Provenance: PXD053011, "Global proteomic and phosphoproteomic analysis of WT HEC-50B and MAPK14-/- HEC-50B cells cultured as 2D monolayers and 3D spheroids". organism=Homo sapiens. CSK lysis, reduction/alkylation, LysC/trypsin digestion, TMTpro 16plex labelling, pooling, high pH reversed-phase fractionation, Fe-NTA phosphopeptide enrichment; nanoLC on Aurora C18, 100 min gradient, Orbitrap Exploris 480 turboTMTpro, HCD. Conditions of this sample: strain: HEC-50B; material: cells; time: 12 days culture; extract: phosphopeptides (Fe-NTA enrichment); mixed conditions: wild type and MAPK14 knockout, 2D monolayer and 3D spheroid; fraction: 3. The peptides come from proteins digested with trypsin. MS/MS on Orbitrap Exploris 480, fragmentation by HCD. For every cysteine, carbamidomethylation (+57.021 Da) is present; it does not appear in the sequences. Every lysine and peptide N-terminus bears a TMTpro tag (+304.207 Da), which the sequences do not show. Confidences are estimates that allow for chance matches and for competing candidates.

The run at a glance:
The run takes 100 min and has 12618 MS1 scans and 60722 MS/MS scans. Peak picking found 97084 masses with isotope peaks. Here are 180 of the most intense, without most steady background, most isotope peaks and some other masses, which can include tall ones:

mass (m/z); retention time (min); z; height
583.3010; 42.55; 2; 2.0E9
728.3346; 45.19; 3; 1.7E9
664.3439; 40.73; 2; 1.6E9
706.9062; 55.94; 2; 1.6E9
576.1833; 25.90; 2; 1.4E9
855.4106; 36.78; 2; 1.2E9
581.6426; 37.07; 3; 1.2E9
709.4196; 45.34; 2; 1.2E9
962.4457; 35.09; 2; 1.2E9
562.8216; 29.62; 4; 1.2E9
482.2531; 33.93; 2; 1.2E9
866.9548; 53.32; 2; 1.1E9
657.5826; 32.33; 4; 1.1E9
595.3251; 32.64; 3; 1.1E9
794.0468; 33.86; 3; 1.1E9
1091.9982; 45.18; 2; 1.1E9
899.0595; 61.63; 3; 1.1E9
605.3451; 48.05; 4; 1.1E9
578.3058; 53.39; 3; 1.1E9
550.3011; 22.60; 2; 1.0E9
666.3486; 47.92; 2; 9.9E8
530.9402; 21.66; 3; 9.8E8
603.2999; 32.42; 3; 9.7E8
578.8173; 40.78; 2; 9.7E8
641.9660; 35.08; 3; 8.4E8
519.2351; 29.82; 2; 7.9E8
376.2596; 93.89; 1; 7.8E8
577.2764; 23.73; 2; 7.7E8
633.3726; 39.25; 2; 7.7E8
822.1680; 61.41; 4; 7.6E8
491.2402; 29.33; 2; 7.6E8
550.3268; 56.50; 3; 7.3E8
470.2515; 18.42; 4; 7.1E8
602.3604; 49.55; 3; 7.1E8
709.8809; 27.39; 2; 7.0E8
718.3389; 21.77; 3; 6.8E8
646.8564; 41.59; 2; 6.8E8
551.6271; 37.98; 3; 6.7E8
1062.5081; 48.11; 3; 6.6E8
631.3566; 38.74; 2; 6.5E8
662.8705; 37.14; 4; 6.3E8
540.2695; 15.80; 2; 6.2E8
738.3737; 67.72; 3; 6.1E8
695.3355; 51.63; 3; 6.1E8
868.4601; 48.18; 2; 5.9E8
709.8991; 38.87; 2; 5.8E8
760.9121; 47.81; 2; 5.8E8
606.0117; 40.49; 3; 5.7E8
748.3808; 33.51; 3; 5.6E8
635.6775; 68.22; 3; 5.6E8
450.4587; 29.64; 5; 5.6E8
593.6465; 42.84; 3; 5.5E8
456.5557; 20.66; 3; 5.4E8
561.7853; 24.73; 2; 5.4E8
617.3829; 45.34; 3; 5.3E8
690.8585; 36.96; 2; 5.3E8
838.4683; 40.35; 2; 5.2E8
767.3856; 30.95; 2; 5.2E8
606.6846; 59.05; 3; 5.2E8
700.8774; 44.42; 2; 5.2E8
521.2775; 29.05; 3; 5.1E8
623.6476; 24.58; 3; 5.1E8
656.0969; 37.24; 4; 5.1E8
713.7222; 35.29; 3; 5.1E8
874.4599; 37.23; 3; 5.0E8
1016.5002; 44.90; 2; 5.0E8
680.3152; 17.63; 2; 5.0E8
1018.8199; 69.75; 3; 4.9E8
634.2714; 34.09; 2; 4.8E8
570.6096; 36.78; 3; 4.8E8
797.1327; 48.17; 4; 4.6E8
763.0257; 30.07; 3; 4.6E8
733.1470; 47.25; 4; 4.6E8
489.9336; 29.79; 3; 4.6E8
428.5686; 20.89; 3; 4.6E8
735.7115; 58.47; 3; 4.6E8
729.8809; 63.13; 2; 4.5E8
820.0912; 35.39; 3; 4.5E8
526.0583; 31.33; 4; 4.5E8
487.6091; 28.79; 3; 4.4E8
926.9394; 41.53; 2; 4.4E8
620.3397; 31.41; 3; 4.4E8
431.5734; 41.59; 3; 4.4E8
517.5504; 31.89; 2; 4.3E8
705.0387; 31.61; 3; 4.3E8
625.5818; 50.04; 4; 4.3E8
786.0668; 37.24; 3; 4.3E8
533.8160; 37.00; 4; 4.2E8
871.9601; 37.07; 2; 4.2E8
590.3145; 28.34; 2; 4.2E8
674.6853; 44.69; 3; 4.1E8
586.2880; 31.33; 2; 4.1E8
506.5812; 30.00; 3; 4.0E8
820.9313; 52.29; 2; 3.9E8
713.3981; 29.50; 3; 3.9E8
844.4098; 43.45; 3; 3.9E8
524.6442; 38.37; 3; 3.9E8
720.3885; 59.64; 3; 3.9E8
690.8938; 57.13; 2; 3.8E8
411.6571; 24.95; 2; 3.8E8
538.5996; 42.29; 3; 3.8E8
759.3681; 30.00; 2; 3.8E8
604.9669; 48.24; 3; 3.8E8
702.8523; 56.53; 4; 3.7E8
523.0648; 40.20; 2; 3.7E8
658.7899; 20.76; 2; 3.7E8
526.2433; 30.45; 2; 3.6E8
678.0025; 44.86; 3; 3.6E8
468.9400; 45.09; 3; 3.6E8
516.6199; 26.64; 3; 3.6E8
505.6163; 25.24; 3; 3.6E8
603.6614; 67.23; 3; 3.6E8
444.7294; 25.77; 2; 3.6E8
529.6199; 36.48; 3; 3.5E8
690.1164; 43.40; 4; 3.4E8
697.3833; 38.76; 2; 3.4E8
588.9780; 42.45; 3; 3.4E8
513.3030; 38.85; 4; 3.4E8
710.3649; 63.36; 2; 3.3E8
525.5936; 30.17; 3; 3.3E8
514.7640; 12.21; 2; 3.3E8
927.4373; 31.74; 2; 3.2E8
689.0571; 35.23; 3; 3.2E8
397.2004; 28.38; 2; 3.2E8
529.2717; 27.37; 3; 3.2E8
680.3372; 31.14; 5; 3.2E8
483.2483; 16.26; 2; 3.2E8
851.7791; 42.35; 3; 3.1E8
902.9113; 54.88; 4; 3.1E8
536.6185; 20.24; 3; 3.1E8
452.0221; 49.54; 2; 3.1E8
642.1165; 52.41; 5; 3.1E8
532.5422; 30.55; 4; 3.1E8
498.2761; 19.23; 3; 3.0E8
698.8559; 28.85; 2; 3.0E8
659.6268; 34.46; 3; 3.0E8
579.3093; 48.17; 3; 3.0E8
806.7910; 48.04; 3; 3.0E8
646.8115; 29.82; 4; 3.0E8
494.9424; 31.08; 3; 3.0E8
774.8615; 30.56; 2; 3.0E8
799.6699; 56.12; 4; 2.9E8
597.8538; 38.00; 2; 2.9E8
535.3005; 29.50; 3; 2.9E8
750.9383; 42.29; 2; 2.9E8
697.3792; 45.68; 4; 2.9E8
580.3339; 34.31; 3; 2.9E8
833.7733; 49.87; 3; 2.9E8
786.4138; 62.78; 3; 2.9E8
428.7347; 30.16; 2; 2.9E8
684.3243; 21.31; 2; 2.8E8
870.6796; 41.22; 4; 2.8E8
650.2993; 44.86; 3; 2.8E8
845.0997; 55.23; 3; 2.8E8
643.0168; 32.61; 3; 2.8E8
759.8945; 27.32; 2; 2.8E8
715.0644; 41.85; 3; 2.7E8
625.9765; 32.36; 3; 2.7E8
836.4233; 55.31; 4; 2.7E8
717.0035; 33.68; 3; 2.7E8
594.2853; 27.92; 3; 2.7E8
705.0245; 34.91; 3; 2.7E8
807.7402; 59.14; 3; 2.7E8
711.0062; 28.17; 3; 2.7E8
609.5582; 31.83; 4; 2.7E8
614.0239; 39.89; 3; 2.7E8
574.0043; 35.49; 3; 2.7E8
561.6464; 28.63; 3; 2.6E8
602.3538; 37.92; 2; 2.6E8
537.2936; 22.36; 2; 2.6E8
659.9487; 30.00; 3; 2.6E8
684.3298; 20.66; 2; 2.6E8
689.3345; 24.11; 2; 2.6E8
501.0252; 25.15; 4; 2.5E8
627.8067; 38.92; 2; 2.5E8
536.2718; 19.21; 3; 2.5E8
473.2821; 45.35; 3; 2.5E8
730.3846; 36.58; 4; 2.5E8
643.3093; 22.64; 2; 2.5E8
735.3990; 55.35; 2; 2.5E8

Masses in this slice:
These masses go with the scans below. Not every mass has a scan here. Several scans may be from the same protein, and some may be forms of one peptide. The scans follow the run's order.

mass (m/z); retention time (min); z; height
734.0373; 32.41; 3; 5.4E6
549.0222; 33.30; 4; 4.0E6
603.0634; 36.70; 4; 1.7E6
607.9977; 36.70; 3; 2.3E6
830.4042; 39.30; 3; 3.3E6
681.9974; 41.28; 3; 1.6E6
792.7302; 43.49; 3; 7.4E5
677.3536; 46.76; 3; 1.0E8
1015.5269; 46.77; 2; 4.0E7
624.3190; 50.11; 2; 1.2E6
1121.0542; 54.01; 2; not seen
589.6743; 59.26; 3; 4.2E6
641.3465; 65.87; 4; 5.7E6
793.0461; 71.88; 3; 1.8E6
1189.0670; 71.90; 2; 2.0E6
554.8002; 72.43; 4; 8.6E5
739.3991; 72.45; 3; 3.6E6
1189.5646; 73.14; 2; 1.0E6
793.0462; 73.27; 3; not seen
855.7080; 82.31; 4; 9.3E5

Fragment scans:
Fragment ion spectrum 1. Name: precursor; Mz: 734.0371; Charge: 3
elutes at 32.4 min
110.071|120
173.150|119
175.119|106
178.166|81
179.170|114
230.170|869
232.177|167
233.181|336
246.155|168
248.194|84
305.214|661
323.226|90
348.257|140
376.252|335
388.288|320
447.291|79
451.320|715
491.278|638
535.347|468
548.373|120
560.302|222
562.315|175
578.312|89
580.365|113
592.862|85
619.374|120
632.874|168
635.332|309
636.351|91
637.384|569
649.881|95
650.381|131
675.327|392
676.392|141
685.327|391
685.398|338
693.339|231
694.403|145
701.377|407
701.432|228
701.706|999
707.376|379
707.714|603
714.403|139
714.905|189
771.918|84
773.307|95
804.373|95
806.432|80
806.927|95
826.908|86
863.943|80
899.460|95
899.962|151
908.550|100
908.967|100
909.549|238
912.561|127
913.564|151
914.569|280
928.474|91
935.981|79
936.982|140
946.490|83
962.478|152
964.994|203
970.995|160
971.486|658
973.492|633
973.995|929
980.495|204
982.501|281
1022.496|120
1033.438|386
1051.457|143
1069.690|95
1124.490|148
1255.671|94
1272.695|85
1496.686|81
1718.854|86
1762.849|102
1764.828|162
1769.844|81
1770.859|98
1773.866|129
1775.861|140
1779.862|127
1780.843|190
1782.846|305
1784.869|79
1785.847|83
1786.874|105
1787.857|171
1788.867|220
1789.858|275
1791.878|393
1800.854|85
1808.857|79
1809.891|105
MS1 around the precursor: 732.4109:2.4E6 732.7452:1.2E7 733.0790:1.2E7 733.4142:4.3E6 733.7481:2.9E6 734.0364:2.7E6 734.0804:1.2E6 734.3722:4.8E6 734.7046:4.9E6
Peak identities: 451.32 -> y1, 580.37 -> y2, 637.38 -> y3, 1069.69 -> y4, 535.35 -> y4++, 592.86 -> y5++, 649.88 -> y6++, 714.40 -> y7++, 771.92 -> y8++, 376.25 -> b1, 491.28 -> b2, 773.31 -> b4, 619.37 -> y3-H2O, 806.43 -> y9-H3PO4++, 863.94 -> y10-H3PO4++, 560.30 -> b3-H3PO4, 675.33 -> b4-H3PO4, 804.37 -> b5-H3PO4, 1033.44 -> b7-H3PO4, 348.26 -> a1, 701.38 -> p-H3PO4+++, 305.21 -> cleaved tag, 650.38 -> y6++ 13C, 701.71 -> p-H3PO4+++ 13C, 714.91 -> y7++ 13C, 806.93 -> y9-H3PO4++ 13C
Candidate peptides:
  ADS(ph)DENDKGEK: 99%

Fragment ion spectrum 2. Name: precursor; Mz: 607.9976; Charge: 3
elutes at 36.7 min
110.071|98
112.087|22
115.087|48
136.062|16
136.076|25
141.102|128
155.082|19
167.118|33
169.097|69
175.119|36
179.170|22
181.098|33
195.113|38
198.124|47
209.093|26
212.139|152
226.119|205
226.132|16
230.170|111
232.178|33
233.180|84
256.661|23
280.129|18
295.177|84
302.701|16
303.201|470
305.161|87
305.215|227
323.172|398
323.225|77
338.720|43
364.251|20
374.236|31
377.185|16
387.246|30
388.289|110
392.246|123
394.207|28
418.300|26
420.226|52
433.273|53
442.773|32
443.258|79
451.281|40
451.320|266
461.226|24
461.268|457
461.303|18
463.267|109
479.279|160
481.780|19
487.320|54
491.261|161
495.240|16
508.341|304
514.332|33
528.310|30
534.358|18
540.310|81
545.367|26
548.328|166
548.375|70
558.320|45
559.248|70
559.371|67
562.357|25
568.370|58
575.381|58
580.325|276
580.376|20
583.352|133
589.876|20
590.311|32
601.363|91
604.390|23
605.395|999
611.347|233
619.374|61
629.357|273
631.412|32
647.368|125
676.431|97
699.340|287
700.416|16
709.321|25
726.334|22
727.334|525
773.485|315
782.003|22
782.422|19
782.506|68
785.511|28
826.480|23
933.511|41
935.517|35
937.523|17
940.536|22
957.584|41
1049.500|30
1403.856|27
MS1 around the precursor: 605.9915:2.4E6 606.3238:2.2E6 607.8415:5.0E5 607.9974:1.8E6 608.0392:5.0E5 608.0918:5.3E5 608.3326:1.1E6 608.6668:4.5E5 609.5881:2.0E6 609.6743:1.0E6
Peak identities: 451.32 -> y1, 508.34 -> y2, 605.40 -> y3, 303.20 -> y3++, 676.43 -> y4, 338.72 -> y4++, 773.49 -> y5, 387.25 -> y5++, 548.33 -> y8++, 392.25 -> b1, 559.25 -> b2, 727.33 -> b4, 1049.50 -> b7, 461.27 -> b2-H3PO4, 558.32 -> b3-H3PO4, 629.36 -> b4-H3PO4, 709.32 -> b4-H2O, 364.25 -> a1, 699.34 -> a4, 141.10 -> int(PA-CO), 155.08 -> int(PG), 167.12 -> int(PP-CO), 169.10 -> int(PA), 195.11 -> int(PP), 198.12 -> int(PQ-CO), 226.12 -> int(PQ), 323.17 -> int(PPQ), 394.21 -> int(APPQ), 420.23 -> int(PPQP), 491.26 -> int(PAPPQ), 305.22 -> cleaved tag
Candidate peptides:
  SS(ph)PAPPQPAPGK: 99%

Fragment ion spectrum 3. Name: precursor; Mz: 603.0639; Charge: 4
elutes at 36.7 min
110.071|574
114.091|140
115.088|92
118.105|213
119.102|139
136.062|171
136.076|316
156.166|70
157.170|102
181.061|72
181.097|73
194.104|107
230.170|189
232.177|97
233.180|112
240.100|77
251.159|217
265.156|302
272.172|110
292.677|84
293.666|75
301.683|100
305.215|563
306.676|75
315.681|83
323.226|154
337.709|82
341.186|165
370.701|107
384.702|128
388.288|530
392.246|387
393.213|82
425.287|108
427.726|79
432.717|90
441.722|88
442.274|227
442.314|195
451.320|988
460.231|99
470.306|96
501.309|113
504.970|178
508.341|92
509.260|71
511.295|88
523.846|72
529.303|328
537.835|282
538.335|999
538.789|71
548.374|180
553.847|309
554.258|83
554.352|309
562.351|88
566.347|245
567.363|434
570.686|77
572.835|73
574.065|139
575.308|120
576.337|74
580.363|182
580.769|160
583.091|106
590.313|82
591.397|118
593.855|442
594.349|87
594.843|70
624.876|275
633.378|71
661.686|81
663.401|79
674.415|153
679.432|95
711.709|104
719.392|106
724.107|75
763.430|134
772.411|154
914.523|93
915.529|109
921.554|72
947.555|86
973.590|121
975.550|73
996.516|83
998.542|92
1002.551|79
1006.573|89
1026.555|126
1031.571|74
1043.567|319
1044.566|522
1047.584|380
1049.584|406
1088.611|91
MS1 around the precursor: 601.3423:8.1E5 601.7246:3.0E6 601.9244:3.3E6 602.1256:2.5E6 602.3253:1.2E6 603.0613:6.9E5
Peak identities: 451.32 -> y1, 442.31 -> y2++, 523.85 -> y3++, 567.36 -> y4++, 624.88 -> y5++, 763.43 -> y7++, 392.25 -> b1, 529.30 -> b2, 265.16 -> b2++, 511.30 -> b2-H2O, 306.68 -> b3-H3PO4++, 501.31 -> a2, 110.07 -> imm. H, 136.08 -> imm. Y, 305.22 -> cleaved tag
Candidate peptides:
  SHT(ph)SSNYDSYKK: 35%
  SHTS(ph)SNYDSYKK: 30%
  SHTSS(ph)NYDSYKK: 25%
  SHTSSNY(ph)DSYKK: 5%

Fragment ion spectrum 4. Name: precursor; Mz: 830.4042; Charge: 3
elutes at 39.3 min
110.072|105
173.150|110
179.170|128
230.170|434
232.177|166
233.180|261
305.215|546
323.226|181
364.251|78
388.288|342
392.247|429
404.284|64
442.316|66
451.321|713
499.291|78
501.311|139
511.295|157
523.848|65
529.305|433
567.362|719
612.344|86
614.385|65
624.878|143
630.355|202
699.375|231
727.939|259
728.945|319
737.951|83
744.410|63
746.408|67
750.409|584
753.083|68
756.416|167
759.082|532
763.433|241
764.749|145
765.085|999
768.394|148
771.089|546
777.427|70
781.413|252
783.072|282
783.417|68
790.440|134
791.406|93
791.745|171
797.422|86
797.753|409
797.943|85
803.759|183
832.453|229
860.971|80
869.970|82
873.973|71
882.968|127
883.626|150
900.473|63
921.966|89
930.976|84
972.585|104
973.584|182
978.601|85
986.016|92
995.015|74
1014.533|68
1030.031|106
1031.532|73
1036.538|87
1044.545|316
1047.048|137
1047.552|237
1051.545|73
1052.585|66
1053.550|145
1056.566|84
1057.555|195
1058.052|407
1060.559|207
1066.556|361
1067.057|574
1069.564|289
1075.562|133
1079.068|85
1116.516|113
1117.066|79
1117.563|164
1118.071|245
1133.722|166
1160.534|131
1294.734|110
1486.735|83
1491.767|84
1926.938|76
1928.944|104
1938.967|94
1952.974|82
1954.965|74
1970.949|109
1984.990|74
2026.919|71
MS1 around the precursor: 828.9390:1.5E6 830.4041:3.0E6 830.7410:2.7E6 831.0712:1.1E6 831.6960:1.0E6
Peak identities: 451.32 -> y1, 883.63 -> y2, 442.32 -> y2++, 523.85 -> y3++, 1133.72 -> y4, 567.36 -> y4++, 624.88 -> y5++, 763.43 -> y7++, 392.25 -> b1, 529.31 -> b2, 630.36 -> b3, 797.94 -> y8-H3PO4++, 511.30 -> b2-H2O, 612.34 -> b3-H2O, 699.38 -> b4-H3PO4, 364.25 -> a1, 501.31 -> a2, 797.75 -> p-H3PO4+++, 110.07 -> imm. H, 305.22 -> cleaved tag
Candidate peptides:
  SHTS(ph)S(ph)NYDSYKK: 95%

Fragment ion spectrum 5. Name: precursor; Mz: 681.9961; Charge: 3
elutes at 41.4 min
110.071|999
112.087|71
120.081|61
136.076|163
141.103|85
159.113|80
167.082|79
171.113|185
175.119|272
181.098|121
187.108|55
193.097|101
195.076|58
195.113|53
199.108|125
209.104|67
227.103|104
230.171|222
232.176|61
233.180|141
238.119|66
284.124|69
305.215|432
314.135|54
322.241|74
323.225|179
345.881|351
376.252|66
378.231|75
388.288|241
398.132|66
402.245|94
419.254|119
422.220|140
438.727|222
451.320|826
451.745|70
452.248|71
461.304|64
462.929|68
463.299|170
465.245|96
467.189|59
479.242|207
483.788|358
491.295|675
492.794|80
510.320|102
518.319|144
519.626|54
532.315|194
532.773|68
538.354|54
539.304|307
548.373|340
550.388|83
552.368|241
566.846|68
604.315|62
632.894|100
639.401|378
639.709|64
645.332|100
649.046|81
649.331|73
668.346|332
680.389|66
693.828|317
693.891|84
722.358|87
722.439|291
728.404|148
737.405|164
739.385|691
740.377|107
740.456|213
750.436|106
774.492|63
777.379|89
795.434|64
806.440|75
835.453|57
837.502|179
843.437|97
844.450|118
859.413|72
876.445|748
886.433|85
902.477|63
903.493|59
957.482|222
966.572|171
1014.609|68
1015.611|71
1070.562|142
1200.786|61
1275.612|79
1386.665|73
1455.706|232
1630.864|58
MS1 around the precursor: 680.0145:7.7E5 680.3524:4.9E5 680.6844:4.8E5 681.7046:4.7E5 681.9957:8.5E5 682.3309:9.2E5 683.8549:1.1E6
Peak identities: 175.12 -> y1, 402.25 -> y3, 539.30 -> y4, 668.35 -> y5, 739.39 -> y6, 876.45 -> y7, 438.73 -> y7++, 1275.61 -> y11, 491.30 -> b1, 722.36 -> y6-NH3, 859.41 -> y7-NH3, 1455.71 -> y13-H3PO4, 728.40 -> b4-H3PO4, 843.44 -> b5-H3PO4, 957.48 -> b6-H3PO4, 1070.56 -> b7-H3PO4, 604.32 -> b8-H3PO4++, 463.30 -> a1, 649.33 -> p-H3PO4+++, 110.07 -> imm. H, 112.09 -> imm. R-NH3, 305.22 -> cleaved tag
Candidate peptides:
  WPT(ph)GDNIHAEHQVR: 99%

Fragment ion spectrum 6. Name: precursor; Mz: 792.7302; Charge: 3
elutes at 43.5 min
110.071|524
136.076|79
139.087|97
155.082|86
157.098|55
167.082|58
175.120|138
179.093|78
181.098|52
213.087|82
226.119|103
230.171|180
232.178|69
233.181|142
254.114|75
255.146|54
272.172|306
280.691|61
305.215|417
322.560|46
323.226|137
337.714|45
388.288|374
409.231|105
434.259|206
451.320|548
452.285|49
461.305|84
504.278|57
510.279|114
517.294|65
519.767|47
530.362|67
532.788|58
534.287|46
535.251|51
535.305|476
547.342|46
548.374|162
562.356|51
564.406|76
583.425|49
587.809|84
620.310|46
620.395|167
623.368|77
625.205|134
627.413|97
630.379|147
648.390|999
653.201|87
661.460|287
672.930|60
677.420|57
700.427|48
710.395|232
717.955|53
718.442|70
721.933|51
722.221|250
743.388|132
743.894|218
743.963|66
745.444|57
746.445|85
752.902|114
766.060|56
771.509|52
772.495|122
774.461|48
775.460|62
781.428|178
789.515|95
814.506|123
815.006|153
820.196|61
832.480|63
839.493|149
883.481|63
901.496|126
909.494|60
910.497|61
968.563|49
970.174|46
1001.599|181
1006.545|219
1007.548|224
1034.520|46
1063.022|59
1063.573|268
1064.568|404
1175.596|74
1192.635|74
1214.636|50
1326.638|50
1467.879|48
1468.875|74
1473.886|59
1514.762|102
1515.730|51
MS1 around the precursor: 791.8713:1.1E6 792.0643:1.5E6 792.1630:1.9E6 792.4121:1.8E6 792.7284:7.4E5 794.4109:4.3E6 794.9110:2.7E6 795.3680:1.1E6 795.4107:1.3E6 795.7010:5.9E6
Peak identities: 175.12 -> y1, 272.17 -> y2, 409.23 -> y3, 510.28 -> y4, 623.37 -> y5, 710.40 -> y6, 781.43 -> y7, 909.49 -> y8, 1006.55 -> y9, 1063.57 -> y10, 434.26 -> b1, 535.31 -> b2, 648.39 -> b3, 745.44 -> b4, 832.48 -> b5, 255.15 -> y2-NH3, 587.81 -> y11-NH3++, 517.29 -> b2-H2O, 630.38 -> b3-H2O, 901.50 -> b6-H3PO4, 620.40 -> a3, 110.07 -> imm. H, 305.22 -> cleaved tag, 746.45 -> b4 13C, 910.50 -> y8 13C, 1007.55 -> y9 13C, 1064.57 -> y10 13C
Candidate peptides:
  ETLPSS(ph)PSQGPQASITHPR isolated at M+2: 80%
  ETLPSSPS(ph)QGPQASITHPR isolated at M+2: 10%

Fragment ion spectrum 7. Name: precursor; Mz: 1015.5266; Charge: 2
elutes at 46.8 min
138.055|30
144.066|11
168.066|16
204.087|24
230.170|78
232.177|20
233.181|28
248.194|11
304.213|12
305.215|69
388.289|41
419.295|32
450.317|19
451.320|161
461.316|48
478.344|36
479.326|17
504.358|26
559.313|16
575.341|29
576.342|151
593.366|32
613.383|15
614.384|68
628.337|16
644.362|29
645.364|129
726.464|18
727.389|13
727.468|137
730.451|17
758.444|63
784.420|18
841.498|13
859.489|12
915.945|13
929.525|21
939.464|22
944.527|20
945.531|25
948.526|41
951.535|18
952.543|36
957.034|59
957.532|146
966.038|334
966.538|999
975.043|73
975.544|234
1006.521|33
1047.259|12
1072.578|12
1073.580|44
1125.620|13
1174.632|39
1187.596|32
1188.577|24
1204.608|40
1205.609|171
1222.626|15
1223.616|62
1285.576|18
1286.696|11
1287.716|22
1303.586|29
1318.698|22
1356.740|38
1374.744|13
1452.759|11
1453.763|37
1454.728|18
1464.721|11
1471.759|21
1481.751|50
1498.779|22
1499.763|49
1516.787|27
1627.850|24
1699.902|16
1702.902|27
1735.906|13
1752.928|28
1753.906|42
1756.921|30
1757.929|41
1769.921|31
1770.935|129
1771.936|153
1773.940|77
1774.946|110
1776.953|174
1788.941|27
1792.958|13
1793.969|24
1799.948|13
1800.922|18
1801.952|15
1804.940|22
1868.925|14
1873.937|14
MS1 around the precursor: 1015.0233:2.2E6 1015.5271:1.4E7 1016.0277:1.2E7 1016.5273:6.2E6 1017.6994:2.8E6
Peak identities: 451.32 -> y1, 614.38 -> y2, 727.47 -> y3, 929.53 -> y5, 1073.58 -> y7, 1174.63 -> y8, 1287.72 -> y9, 644.36 -> y9++, 461.32 -> b1, 576.34 -> b2, 1303.59 -> b9, 1356.74 -> y10-H3PO4, 1471.76 -> y11-H3PO4, 559.31 -> b2-NH3, 645.36 -> b3-H3PO4, 758.44 -> b4-H3PO4, 859.49 -> b5-H3PO4, 939.46 -> b5-H2O, 1205.61 -> b9-H3PO4, 1285.58 -> b9-H2O, 1318.70 -> b10-H3PO4, 1481.75 -> b11-H3PO4, 966.54 -> p-H3PO4++, 1006.52 -> p-H2O++, 305.22 -> cleaved tag
Candidate peptides:
  RDS(ph)LTGSSDLYK: 99%

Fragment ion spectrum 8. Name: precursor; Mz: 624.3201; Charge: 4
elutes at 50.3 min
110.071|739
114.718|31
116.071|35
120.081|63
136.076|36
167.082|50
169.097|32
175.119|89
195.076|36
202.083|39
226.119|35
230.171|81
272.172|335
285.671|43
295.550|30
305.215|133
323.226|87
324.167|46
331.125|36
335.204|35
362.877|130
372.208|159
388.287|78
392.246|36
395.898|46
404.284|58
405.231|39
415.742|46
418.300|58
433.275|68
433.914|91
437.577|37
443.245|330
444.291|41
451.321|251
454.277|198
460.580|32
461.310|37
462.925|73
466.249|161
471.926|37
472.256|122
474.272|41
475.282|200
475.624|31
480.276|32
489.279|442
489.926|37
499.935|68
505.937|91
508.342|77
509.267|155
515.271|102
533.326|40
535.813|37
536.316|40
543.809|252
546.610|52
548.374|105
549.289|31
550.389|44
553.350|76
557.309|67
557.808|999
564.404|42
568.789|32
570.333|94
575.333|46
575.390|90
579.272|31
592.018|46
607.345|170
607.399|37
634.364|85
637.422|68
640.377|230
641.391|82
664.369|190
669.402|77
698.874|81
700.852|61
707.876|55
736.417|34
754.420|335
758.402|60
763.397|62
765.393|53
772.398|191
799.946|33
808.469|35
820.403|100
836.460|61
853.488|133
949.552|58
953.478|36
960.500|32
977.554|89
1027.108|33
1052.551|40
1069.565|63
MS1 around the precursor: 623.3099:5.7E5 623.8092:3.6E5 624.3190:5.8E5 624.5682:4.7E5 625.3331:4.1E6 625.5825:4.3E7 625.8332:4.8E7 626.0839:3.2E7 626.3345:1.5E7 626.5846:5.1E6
Peak identities: 175.12 -> y1, 272.17 -> y2, 415.74 -> b5++, 977.55 -> b6, 489.28 -> b6++, 557.81 -> b7++, 372.21 -> b7+++, 607.35 -> b8++, 405.23 -> b8+++, 664.37 -> b9++, 443.25 -> b9+++, 707.88 -> b10++, 472.26 -> b10+++, 772.40 -> b11++, 515.27 -> b11+++, 454.28 -> y4-H3PO4, 553.35 -> y5-H3PO4, 640.38 -> y6-H3PO4, 754.42 -> y7-H3PO4, 853.49 -> y8-H3PO4, 1069.57 -> y10-H3PO4, 480.28 -> b6-H2O++, 549.29 -> b7-NH3++, 698.87 -> b10-H2O++, 763.40 -> b11-H2O++, 949.55 -> a6, 202.08 -> int(NS), 331.13 -> int(NSE), 110.07 -> imm. H, 120.08 -> imm. F, 305.22 -> cleaved tag
Candidate peptides:
  RPGQSFHVNSEVNSVLS(ph)PR: 99%

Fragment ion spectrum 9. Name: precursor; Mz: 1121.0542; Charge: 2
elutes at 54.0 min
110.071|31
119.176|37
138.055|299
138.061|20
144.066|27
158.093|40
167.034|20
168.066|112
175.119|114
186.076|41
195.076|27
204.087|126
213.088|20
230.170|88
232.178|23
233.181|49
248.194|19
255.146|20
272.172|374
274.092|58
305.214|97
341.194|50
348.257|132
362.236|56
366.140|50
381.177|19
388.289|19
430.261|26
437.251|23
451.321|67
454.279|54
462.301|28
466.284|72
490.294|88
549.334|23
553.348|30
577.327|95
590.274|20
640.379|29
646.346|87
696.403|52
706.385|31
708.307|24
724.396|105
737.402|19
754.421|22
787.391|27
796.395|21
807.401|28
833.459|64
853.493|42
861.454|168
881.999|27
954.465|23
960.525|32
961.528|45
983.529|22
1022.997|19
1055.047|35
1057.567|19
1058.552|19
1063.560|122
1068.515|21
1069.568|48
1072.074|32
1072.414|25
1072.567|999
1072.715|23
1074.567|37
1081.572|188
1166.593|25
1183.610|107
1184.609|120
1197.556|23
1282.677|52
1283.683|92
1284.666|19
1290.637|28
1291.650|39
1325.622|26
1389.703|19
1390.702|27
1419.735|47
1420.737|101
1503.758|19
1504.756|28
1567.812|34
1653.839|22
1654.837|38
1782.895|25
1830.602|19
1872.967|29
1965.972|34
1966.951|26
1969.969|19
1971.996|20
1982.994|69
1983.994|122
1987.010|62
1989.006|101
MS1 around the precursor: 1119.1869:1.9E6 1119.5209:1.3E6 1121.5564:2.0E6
Relative to scan 8, this peptide measures about 253.16 Da lighter. The peaks in common include scan 8's y1 and y2. Shifted by that mass: that scan's b6 to 724.40 (b4 here).
Peak identities: 175.12 -> y1, 272.17 -> y2, 362.24 -> b1, 490.29 -> b2, 577.33 -> b3, 724.40 -> b4, 861.45 -> b5, 960.53 -> b6, 1074.57 -> b7, 1290.64 -> b9, 1389.70 -> b10, 1503.76 -> b11, 158.09 -> y1-NH3, 255.15 -> y2-NH3, 341.19 -> y3-H3PO4, 454.28 -> y4-H3PO4, 553.35 -> y5-H3PO4, 640.38 -> y6-H3PO4, 754.42 -> y7-H3PO4, 853.49 -> y8-H3PO4, 1069.57 -> y10-H3PO4, 1183.61 -> y11-H3PO4, 1282.68 -> y12-H3PO4, 1419.74 -> y13-H3PO4, 1653.84 -> y15-H3PO4, 706.39 -> b4-H2O, 787.39 -> b12-NH3++, 462.30 -> a2, 549.33 -> a3, 696.40 -> a4, 833.46 -> a5, 1072.07 -> p-H3PO4++, 110.07 -> imm. H, 305.21 -> cleaved tag, 1184.61 -> y11-H3PO4 13C, 1291.65 -> b9 13C, 1390.70 -> b10 13C, 1504.76 -> b11 13C, 1654.84 -> y15-H3PO4 13C
Candidate peptides:
  GQSFHVNSEVNSVLS(ph)PR: 99%

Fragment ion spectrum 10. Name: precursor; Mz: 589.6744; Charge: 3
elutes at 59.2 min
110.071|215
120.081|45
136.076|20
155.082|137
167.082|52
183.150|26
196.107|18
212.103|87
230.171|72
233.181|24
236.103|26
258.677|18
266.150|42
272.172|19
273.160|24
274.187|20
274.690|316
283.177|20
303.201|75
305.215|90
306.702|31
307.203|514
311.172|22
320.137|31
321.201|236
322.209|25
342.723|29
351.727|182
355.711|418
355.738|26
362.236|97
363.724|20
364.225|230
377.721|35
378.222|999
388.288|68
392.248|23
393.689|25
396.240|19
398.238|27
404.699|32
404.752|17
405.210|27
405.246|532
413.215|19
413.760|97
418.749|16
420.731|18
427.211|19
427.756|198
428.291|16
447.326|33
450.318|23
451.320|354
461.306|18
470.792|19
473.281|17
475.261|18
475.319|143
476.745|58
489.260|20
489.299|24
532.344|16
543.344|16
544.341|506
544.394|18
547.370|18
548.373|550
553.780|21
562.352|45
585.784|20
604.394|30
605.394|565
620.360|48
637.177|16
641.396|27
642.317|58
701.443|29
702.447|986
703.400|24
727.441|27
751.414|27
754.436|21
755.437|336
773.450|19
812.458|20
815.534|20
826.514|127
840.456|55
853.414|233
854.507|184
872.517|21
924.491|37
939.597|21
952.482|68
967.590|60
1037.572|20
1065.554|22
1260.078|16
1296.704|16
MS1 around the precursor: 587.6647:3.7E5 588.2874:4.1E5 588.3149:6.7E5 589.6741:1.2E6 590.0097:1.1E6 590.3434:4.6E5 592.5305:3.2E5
Peak identities: 451.32 -> y1, 548.37 -> y2, 274.69 -> y2++, 605.39 -> y3, 303.20 -> y3++, 702.45 -> y4, 351.73 -> y4++, 815.53 -> y5, 362.24 -> b1, 475.32 -> b2, 642.32 -> b3, 853.41 -> b5, 952.48 -> b6, 544.34 -> b3-H3PO4, 641.40 -> b4-H3PO4, 755.44 -> b5-H3PO4, 854.51 -> b6-H3PO4, 967.59 -> b7-H3PO4, 447.33 -> a2, 924.49 -> a6, 155.08 -> int(PG), 212.10 -> int(PN), 311.17 -> int(PNV), 305.22 -> cleaved tag
Candidate peptides:
  GLS(ph)PNVLPGPK: 99%

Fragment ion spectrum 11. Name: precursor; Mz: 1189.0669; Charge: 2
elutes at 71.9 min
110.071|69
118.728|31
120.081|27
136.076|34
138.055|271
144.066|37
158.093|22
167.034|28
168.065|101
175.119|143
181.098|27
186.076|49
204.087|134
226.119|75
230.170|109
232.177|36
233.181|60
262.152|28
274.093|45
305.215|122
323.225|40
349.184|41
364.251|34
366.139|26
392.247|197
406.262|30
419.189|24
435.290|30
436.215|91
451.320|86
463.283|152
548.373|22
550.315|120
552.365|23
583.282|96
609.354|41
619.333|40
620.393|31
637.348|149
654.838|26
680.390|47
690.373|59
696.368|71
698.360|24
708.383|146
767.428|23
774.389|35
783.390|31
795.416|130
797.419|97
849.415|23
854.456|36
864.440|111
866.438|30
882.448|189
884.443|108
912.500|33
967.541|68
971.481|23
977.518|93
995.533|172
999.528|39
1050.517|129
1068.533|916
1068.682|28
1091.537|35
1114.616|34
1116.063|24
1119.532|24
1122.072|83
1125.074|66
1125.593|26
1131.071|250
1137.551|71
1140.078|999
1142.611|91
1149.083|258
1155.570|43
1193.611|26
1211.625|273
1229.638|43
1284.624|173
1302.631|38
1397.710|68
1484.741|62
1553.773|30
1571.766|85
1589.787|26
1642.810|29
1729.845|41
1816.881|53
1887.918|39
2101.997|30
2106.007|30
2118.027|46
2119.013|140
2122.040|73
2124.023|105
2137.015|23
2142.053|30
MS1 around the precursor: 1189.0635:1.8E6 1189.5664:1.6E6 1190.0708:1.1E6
Peak identities: 175.12 -> y1, 262.15 -> y2, 349.18 -> y3, 436.22 -> y4, 583.28 -> y5, 696.37 -> y6, 797.42 -> y7, 884.44 -> y8, 971.48 -> y9, 1068.53 -> y10, 392.25 -> b1, 463.28 -> b2, 550.32 -> b3, 637.35 -> b4, 708.38 -> b5, 795.42 -> b6, 882.45 -> b7, 995.53 -> b8, 1142.61 -> b9, 158.09 -> y1-NH3, 419.19 -> y4-NH3, 866.44 -> y8-H2O, 1050.52 -> y10-H2O, 1137.55 -> y11-H3PO4, 1284.62 -> y12-H3PO4, 1397.71 -> y13-H3PO4, 1484.74 -> y14-H3PO4, 1571.77 -> y15-H3PO4, 1642.81 -> y16-H3PO4, 1729.85 -> y17-H3PO4, 1816.88 -> y18-H3PO4, 1887.92 -> y19-H3PO4, 619.33 -> b4-H2O, 690.37 -> b5-H2O, 864.44 -> b7-H2O, 977.52 -> b8-H2O, 1211.63 -> b10-H3PO4, 364.25 -> a1, 435.29 -> a2, 609.35 -> a4, 680.39 -> a5, 854.46 -> a7, 967.54 -> a8, 1140.08 -> p-H3PO4++, 120.08 -> imm. F, 305.22 -> cleaved tag
Candidate peptides:
  SASSASSLFS(ph)PSSTLFSSSR: 98%

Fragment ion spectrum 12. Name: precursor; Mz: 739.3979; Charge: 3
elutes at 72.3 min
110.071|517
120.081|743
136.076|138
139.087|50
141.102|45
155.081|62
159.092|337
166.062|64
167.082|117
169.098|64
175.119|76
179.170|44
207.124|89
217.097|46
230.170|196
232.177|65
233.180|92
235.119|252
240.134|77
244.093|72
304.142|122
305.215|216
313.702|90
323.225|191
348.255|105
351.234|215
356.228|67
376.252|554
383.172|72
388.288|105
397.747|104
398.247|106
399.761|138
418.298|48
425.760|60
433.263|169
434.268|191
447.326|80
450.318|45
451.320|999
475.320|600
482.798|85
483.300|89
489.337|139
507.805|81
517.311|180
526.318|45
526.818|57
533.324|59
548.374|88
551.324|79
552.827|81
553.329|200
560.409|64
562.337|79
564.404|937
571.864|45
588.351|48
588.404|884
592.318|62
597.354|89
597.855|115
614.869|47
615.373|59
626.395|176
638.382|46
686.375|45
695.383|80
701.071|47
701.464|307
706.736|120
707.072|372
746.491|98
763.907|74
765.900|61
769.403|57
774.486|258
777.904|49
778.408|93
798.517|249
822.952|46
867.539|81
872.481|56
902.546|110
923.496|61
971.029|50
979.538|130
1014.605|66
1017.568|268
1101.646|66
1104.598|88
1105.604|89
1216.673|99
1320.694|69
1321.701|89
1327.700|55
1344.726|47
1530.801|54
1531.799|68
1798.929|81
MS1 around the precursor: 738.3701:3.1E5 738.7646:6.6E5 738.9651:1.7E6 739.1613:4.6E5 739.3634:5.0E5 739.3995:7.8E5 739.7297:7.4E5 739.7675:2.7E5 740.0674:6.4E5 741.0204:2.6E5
Peak identities: 451.32 -> y1, 564.40 -> y2, 701.46 -> y3, 351.23 -> y3++, 798.52 -> y4, 399.76 -> y4++, 376.25 -> b1, 475.32 -> b2, 588.40 -> b3, 774.49 -> b4, 902.55 -> b5, 1017.57 -> b6, 1104.60 -> b7, 867.54 -> y5-H3PO4, 434.27 -> y5-H3PO4++, 1014.61 -> y6-H3PO4, 507.81 -> y6-H3PO4++, 1101.65 -> y7-H3PO4, 551.32 -> y7-H3PO4++, 1216.67 -> y8-H3PO4, 1344.73 -> y9-H3PO4, 1530.80 -> y10-H3PO4, 765.90 -> y10-H3PO4++, 1320.69 -> b9-H3PO4, 777.90 -> b11-H3PO4++, 348.26 -> a1, 447.33 -> a2, 560.41 -> a3, 746.49 -> a4, 706.74 -> p-H3PO4+++, 207.12 -> int(PH-CO), 235.12 -> int(PH), 244.09 -> int(QD), 110.07 -> imm. H, 120.08 -> imm. F, 159.09 -> imm. W, 305.22 -> cleaved tag, 1105.60 -> b7 13C, 1321.70 -> b9-H3PO4 13C, 1531.80 -> y10-H3PO4 13C
Candidate peptides:
  AVLWQDSFS(ph)PHLK: 99%

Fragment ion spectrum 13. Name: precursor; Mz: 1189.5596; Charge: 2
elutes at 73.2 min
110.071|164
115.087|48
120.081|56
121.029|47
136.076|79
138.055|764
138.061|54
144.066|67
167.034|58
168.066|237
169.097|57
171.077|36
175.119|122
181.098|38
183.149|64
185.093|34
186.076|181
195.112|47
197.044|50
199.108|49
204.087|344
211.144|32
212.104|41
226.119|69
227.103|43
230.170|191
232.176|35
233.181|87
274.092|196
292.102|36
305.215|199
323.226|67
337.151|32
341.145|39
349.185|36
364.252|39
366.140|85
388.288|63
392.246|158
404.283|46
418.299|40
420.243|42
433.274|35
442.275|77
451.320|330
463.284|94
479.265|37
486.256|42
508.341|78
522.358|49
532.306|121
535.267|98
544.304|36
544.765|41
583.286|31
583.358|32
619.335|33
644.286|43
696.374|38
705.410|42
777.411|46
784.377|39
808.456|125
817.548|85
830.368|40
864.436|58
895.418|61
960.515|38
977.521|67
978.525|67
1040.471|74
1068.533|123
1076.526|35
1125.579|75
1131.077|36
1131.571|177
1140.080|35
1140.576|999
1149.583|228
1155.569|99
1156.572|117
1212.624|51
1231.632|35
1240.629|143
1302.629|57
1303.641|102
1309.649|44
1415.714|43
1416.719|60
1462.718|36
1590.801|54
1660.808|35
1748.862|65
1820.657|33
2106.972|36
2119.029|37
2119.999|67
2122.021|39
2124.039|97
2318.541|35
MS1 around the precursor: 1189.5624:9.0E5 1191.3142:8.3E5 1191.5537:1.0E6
Peak identities: 175.12 -> y1, 349.19 -> y3, 583.29 -> y5, 696.37 -> y6, 1068.53 -> y10, 1155.57 -> y11, 1302.63 -> y12, 1415.71 -> y13, 1660.81 -> y16, 392.25 -> b1, 463.28 -> b2, 532.31 -> b3-H3PO4, 619.34 -> b4-H3PO4, 777.41 -> b6-H3PO4, 864.44 -> b7-H3PO4, 977.52 -> b8-H3PO4, 364.25 -> a1, 1140.08 -> p-H3PO4++, 120.08 -> imm. F, 305.22 -> cleaved tag, 978.53 -> b8-H3PO4 13C, 1140.58 -> p-H3PO4++ 13C, 1156.57 -> y11 13C, 1303.64 -> y12 13C, 1416.72 -> y13 13C
Candidate peptides:
  SAS(ph)SASSLFSPSSTLFSSSR isolated at M+1: 70%
  SASS(ph)ASSLFSPSSTLFSSSR isolated at M+1: 15%

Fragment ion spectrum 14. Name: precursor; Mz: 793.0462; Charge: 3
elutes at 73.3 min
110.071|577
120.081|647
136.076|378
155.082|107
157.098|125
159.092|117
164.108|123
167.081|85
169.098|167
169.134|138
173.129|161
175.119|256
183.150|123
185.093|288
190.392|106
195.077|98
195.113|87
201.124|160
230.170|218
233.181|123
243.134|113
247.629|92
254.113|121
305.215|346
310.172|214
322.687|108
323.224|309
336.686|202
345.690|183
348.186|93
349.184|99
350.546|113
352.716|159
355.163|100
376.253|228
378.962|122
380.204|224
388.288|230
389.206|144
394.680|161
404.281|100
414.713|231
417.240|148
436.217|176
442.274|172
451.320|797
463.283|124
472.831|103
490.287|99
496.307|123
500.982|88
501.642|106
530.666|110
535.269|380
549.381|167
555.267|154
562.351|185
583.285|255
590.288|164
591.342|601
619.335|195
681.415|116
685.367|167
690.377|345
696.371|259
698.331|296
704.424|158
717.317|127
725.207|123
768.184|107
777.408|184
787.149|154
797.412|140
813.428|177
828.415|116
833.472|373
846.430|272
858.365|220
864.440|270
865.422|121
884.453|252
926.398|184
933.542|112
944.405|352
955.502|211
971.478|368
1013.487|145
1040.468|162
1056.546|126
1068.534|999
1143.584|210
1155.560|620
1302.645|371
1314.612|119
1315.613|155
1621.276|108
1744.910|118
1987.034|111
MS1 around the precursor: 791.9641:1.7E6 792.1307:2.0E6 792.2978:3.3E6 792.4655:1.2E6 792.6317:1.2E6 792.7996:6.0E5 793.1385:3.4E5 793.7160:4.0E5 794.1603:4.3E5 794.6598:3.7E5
Same neutral mass as scan 11, in a different charge state. A modification may sit on another residue here, which would move the fragments between the two sites. Recurring here: that scan's y3, y4, y5, y6, y7, y8, y9 and y10.
Peak identities: 175.12 -> y1, 349.18 -> y3, 436.22 -> y4, 583.29 -> y5, 696.37 -> y6, 797.41 -> y7, 884.45 -> y8, 971.48 -> y9, 1068.53 -> y10, 1155.56 -> y11, 1302.65 -> y12, 463.28 -> b2, 717.32 -> b4, 865.42 -> y17-H2O++, 619.34 -> b4-H3PO4, 690.38 -> b5-H3PO4, 777.41 -> b6-H3PO4, 864.44 -> b7-H3PO4, 944.41 -> b7-H2O, 389.21 -> int(SSTL), 120.08 -> imm. F, 305.22 -> cleaved tag
Candidate peptides:
  SAS(ph)SASSLFSPSSTLFSSSR: 65%
  SASS(ph)ASSLFSPSSTLFSSSR: 25%

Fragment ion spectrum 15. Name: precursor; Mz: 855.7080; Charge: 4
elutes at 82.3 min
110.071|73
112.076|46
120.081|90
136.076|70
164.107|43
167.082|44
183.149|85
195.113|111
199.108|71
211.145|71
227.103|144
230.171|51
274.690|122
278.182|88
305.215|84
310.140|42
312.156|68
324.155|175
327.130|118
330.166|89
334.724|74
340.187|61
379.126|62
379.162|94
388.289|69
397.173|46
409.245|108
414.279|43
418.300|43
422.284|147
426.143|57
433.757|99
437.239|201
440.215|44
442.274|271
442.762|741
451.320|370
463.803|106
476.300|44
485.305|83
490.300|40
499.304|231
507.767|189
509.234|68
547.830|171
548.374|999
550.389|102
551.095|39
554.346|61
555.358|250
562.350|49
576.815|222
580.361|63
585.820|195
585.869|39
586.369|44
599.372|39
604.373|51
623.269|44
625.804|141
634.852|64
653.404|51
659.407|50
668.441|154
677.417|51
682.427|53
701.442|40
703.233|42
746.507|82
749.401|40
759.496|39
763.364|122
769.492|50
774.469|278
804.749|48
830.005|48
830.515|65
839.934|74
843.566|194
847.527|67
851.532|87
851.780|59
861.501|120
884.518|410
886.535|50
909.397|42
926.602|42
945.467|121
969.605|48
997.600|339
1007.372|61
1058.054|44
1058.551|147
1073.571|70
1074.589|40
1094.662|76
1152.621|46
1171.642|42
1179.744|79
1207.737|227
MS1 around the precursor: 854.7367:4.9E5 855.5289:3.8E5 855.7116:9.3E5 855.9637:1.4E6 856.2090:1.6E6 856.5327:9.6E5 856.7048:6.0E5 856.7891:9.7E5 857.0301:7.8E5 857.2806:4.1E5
Peak identities: 451.32 -> y1, 548.37 -> y2, 274.69 -> y2++, 677.42 -> y3, 774.47 -> y4, 861.50 -> y5, 1073.57 -> y7, 585.82 -> y8++, 945.47 -> y15++, 442.27 -> b1, 555.36 -> b2, 278.18 -> b2++, 668.44 -> b3, 334.72 -> b3++, 769.49 -> b4, 884.52 -> b5, 442.76 -> b5++, 997.60 -> b6, 499.30 -> b6++, 1094.66 -> b7, 547.83 -> b7++, 1207.74 -> b8, 604.37 -> b8++, 659.41 -> y3-H2O, 1152.62 -> y8-H2O, 576.82 -> y8-H2O++, 839.93 -> y14-H3PO4++, 1058.05 -> y18-H3PO4++, 433.76 -> b5-H2O++, 490.30 -> b6-H2O++, 414.28 -> a1, 969.61 -> a6, 1179.74 -> a8, 183.15 -> int(LP-CO), 195.11 -> int(PP), 199.11 -> int(PE-CO), 211.15 -> int(LP), 227.10 -> int(PE), 310.14 -> int(PPD), 312.16 -> int(LTD-H2O), 324.16 -> int(PPE), 327.13 -> int(PGGD), 330.17 -> int(LTD), 340.19 -> int(PEL), 397.17 -> int(PPDS), 437.24 -> int(LPPE), 440.22 -> int(PGGDL), 623.27 -> int(PPDSPE), 110.07 -> imm. H, 305.22 -> cleaved tag
Candidate peptides:
  HLLTDLPLPPELPGGDLS(ph)PPDSPEPK: 90%
  HLLTDLPLPPELPGGDLSPPDS(ph)PEPK: 5%

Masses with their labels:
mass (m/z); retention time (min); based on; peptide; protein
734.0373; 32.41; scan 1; ADS(ph)DENDKGEK; PUM1
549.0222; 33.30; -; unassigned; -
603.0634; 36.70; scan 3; SHT(ph)SSNYDSYKK (site uncertain); CDK12
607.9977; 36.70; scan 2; SS(ph)PAPPQPAPGK; CDK12
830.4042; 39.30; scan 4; SHTS(ph)S(ph)NYDSYKK; CDK12
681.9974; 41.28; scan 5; WPT(ph)GDNIHAEHQVR; PUM1
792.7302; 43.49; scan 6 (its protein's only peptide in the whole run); ETLPSS(ph)PSQGPQASITHPR isolated at M+2 (site uncertain); DACH1 (rests on one peptide)
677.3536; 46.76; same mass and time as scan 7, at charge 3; RDS(ph)LTGSSDLYK; PUM1
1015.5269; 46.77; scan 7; RDS(ph)LTGSSDLYK; PUM1
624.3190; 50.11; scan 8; RPGQSFHVNSEVNSVLS(ph)PR; PUM1
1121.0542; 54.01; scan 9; GQSFHVNSEVNSVLS(ph)PR; PUM1
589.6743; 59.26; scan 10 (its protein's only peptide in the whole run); GLS(ph)PNVLPGPK; DACH1 (rests on one peptide)
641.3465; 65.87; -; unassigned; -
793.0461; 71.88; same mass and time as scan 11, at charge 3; SASSASSLFS(ph)PSSTLFSSSR; PUM1
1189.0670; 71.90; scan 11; SASSASSLFS(ph)PSSTLFSSSR; PUM1
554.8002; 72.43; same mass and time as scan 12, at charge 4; AVLWQDSFS(ph)PHLK; PUM1
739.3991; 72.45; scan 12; AVLWQDSFS(ph)PHLK; PUM1
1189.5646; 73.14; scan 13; SAS(ph)SASSLFSPSSTLFSSSR isolated at M+1 (site uncertain); PUM1
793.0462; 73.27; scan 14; SAS(ph)SASSLFSPSSTLFSSSR (site uncertain); PUM1
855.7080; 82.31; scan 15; HLLTDLPLPPELPGGDLS(ph)PPDSPEPK (site uncertain); CDK12

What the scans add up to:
- Scans 1, 5, 7, 8, 9, 11, 12, 13 and 14: 7 peptides of Pumilio homolog 1 (PUM1, Q14671). These scans cover residues 11-23, 110-123, 193-211, 245-255, 707-718 and 797-816 of its 1186 residues.
- Scans 2, 3, 4 and 15: 3 peptides of Cyclin-dependent kinase 12 (CDK12, Q9NYV4). These scans cover residues 253-264, 664-689 and 1082-1093 of its 1490 residues.
- Scans 6 and 10: 2 peptides of Dachshund homolog 1 (DACH1, Q9UI36). These scans cover residues 385-403 and 545-555 of its 758 residues.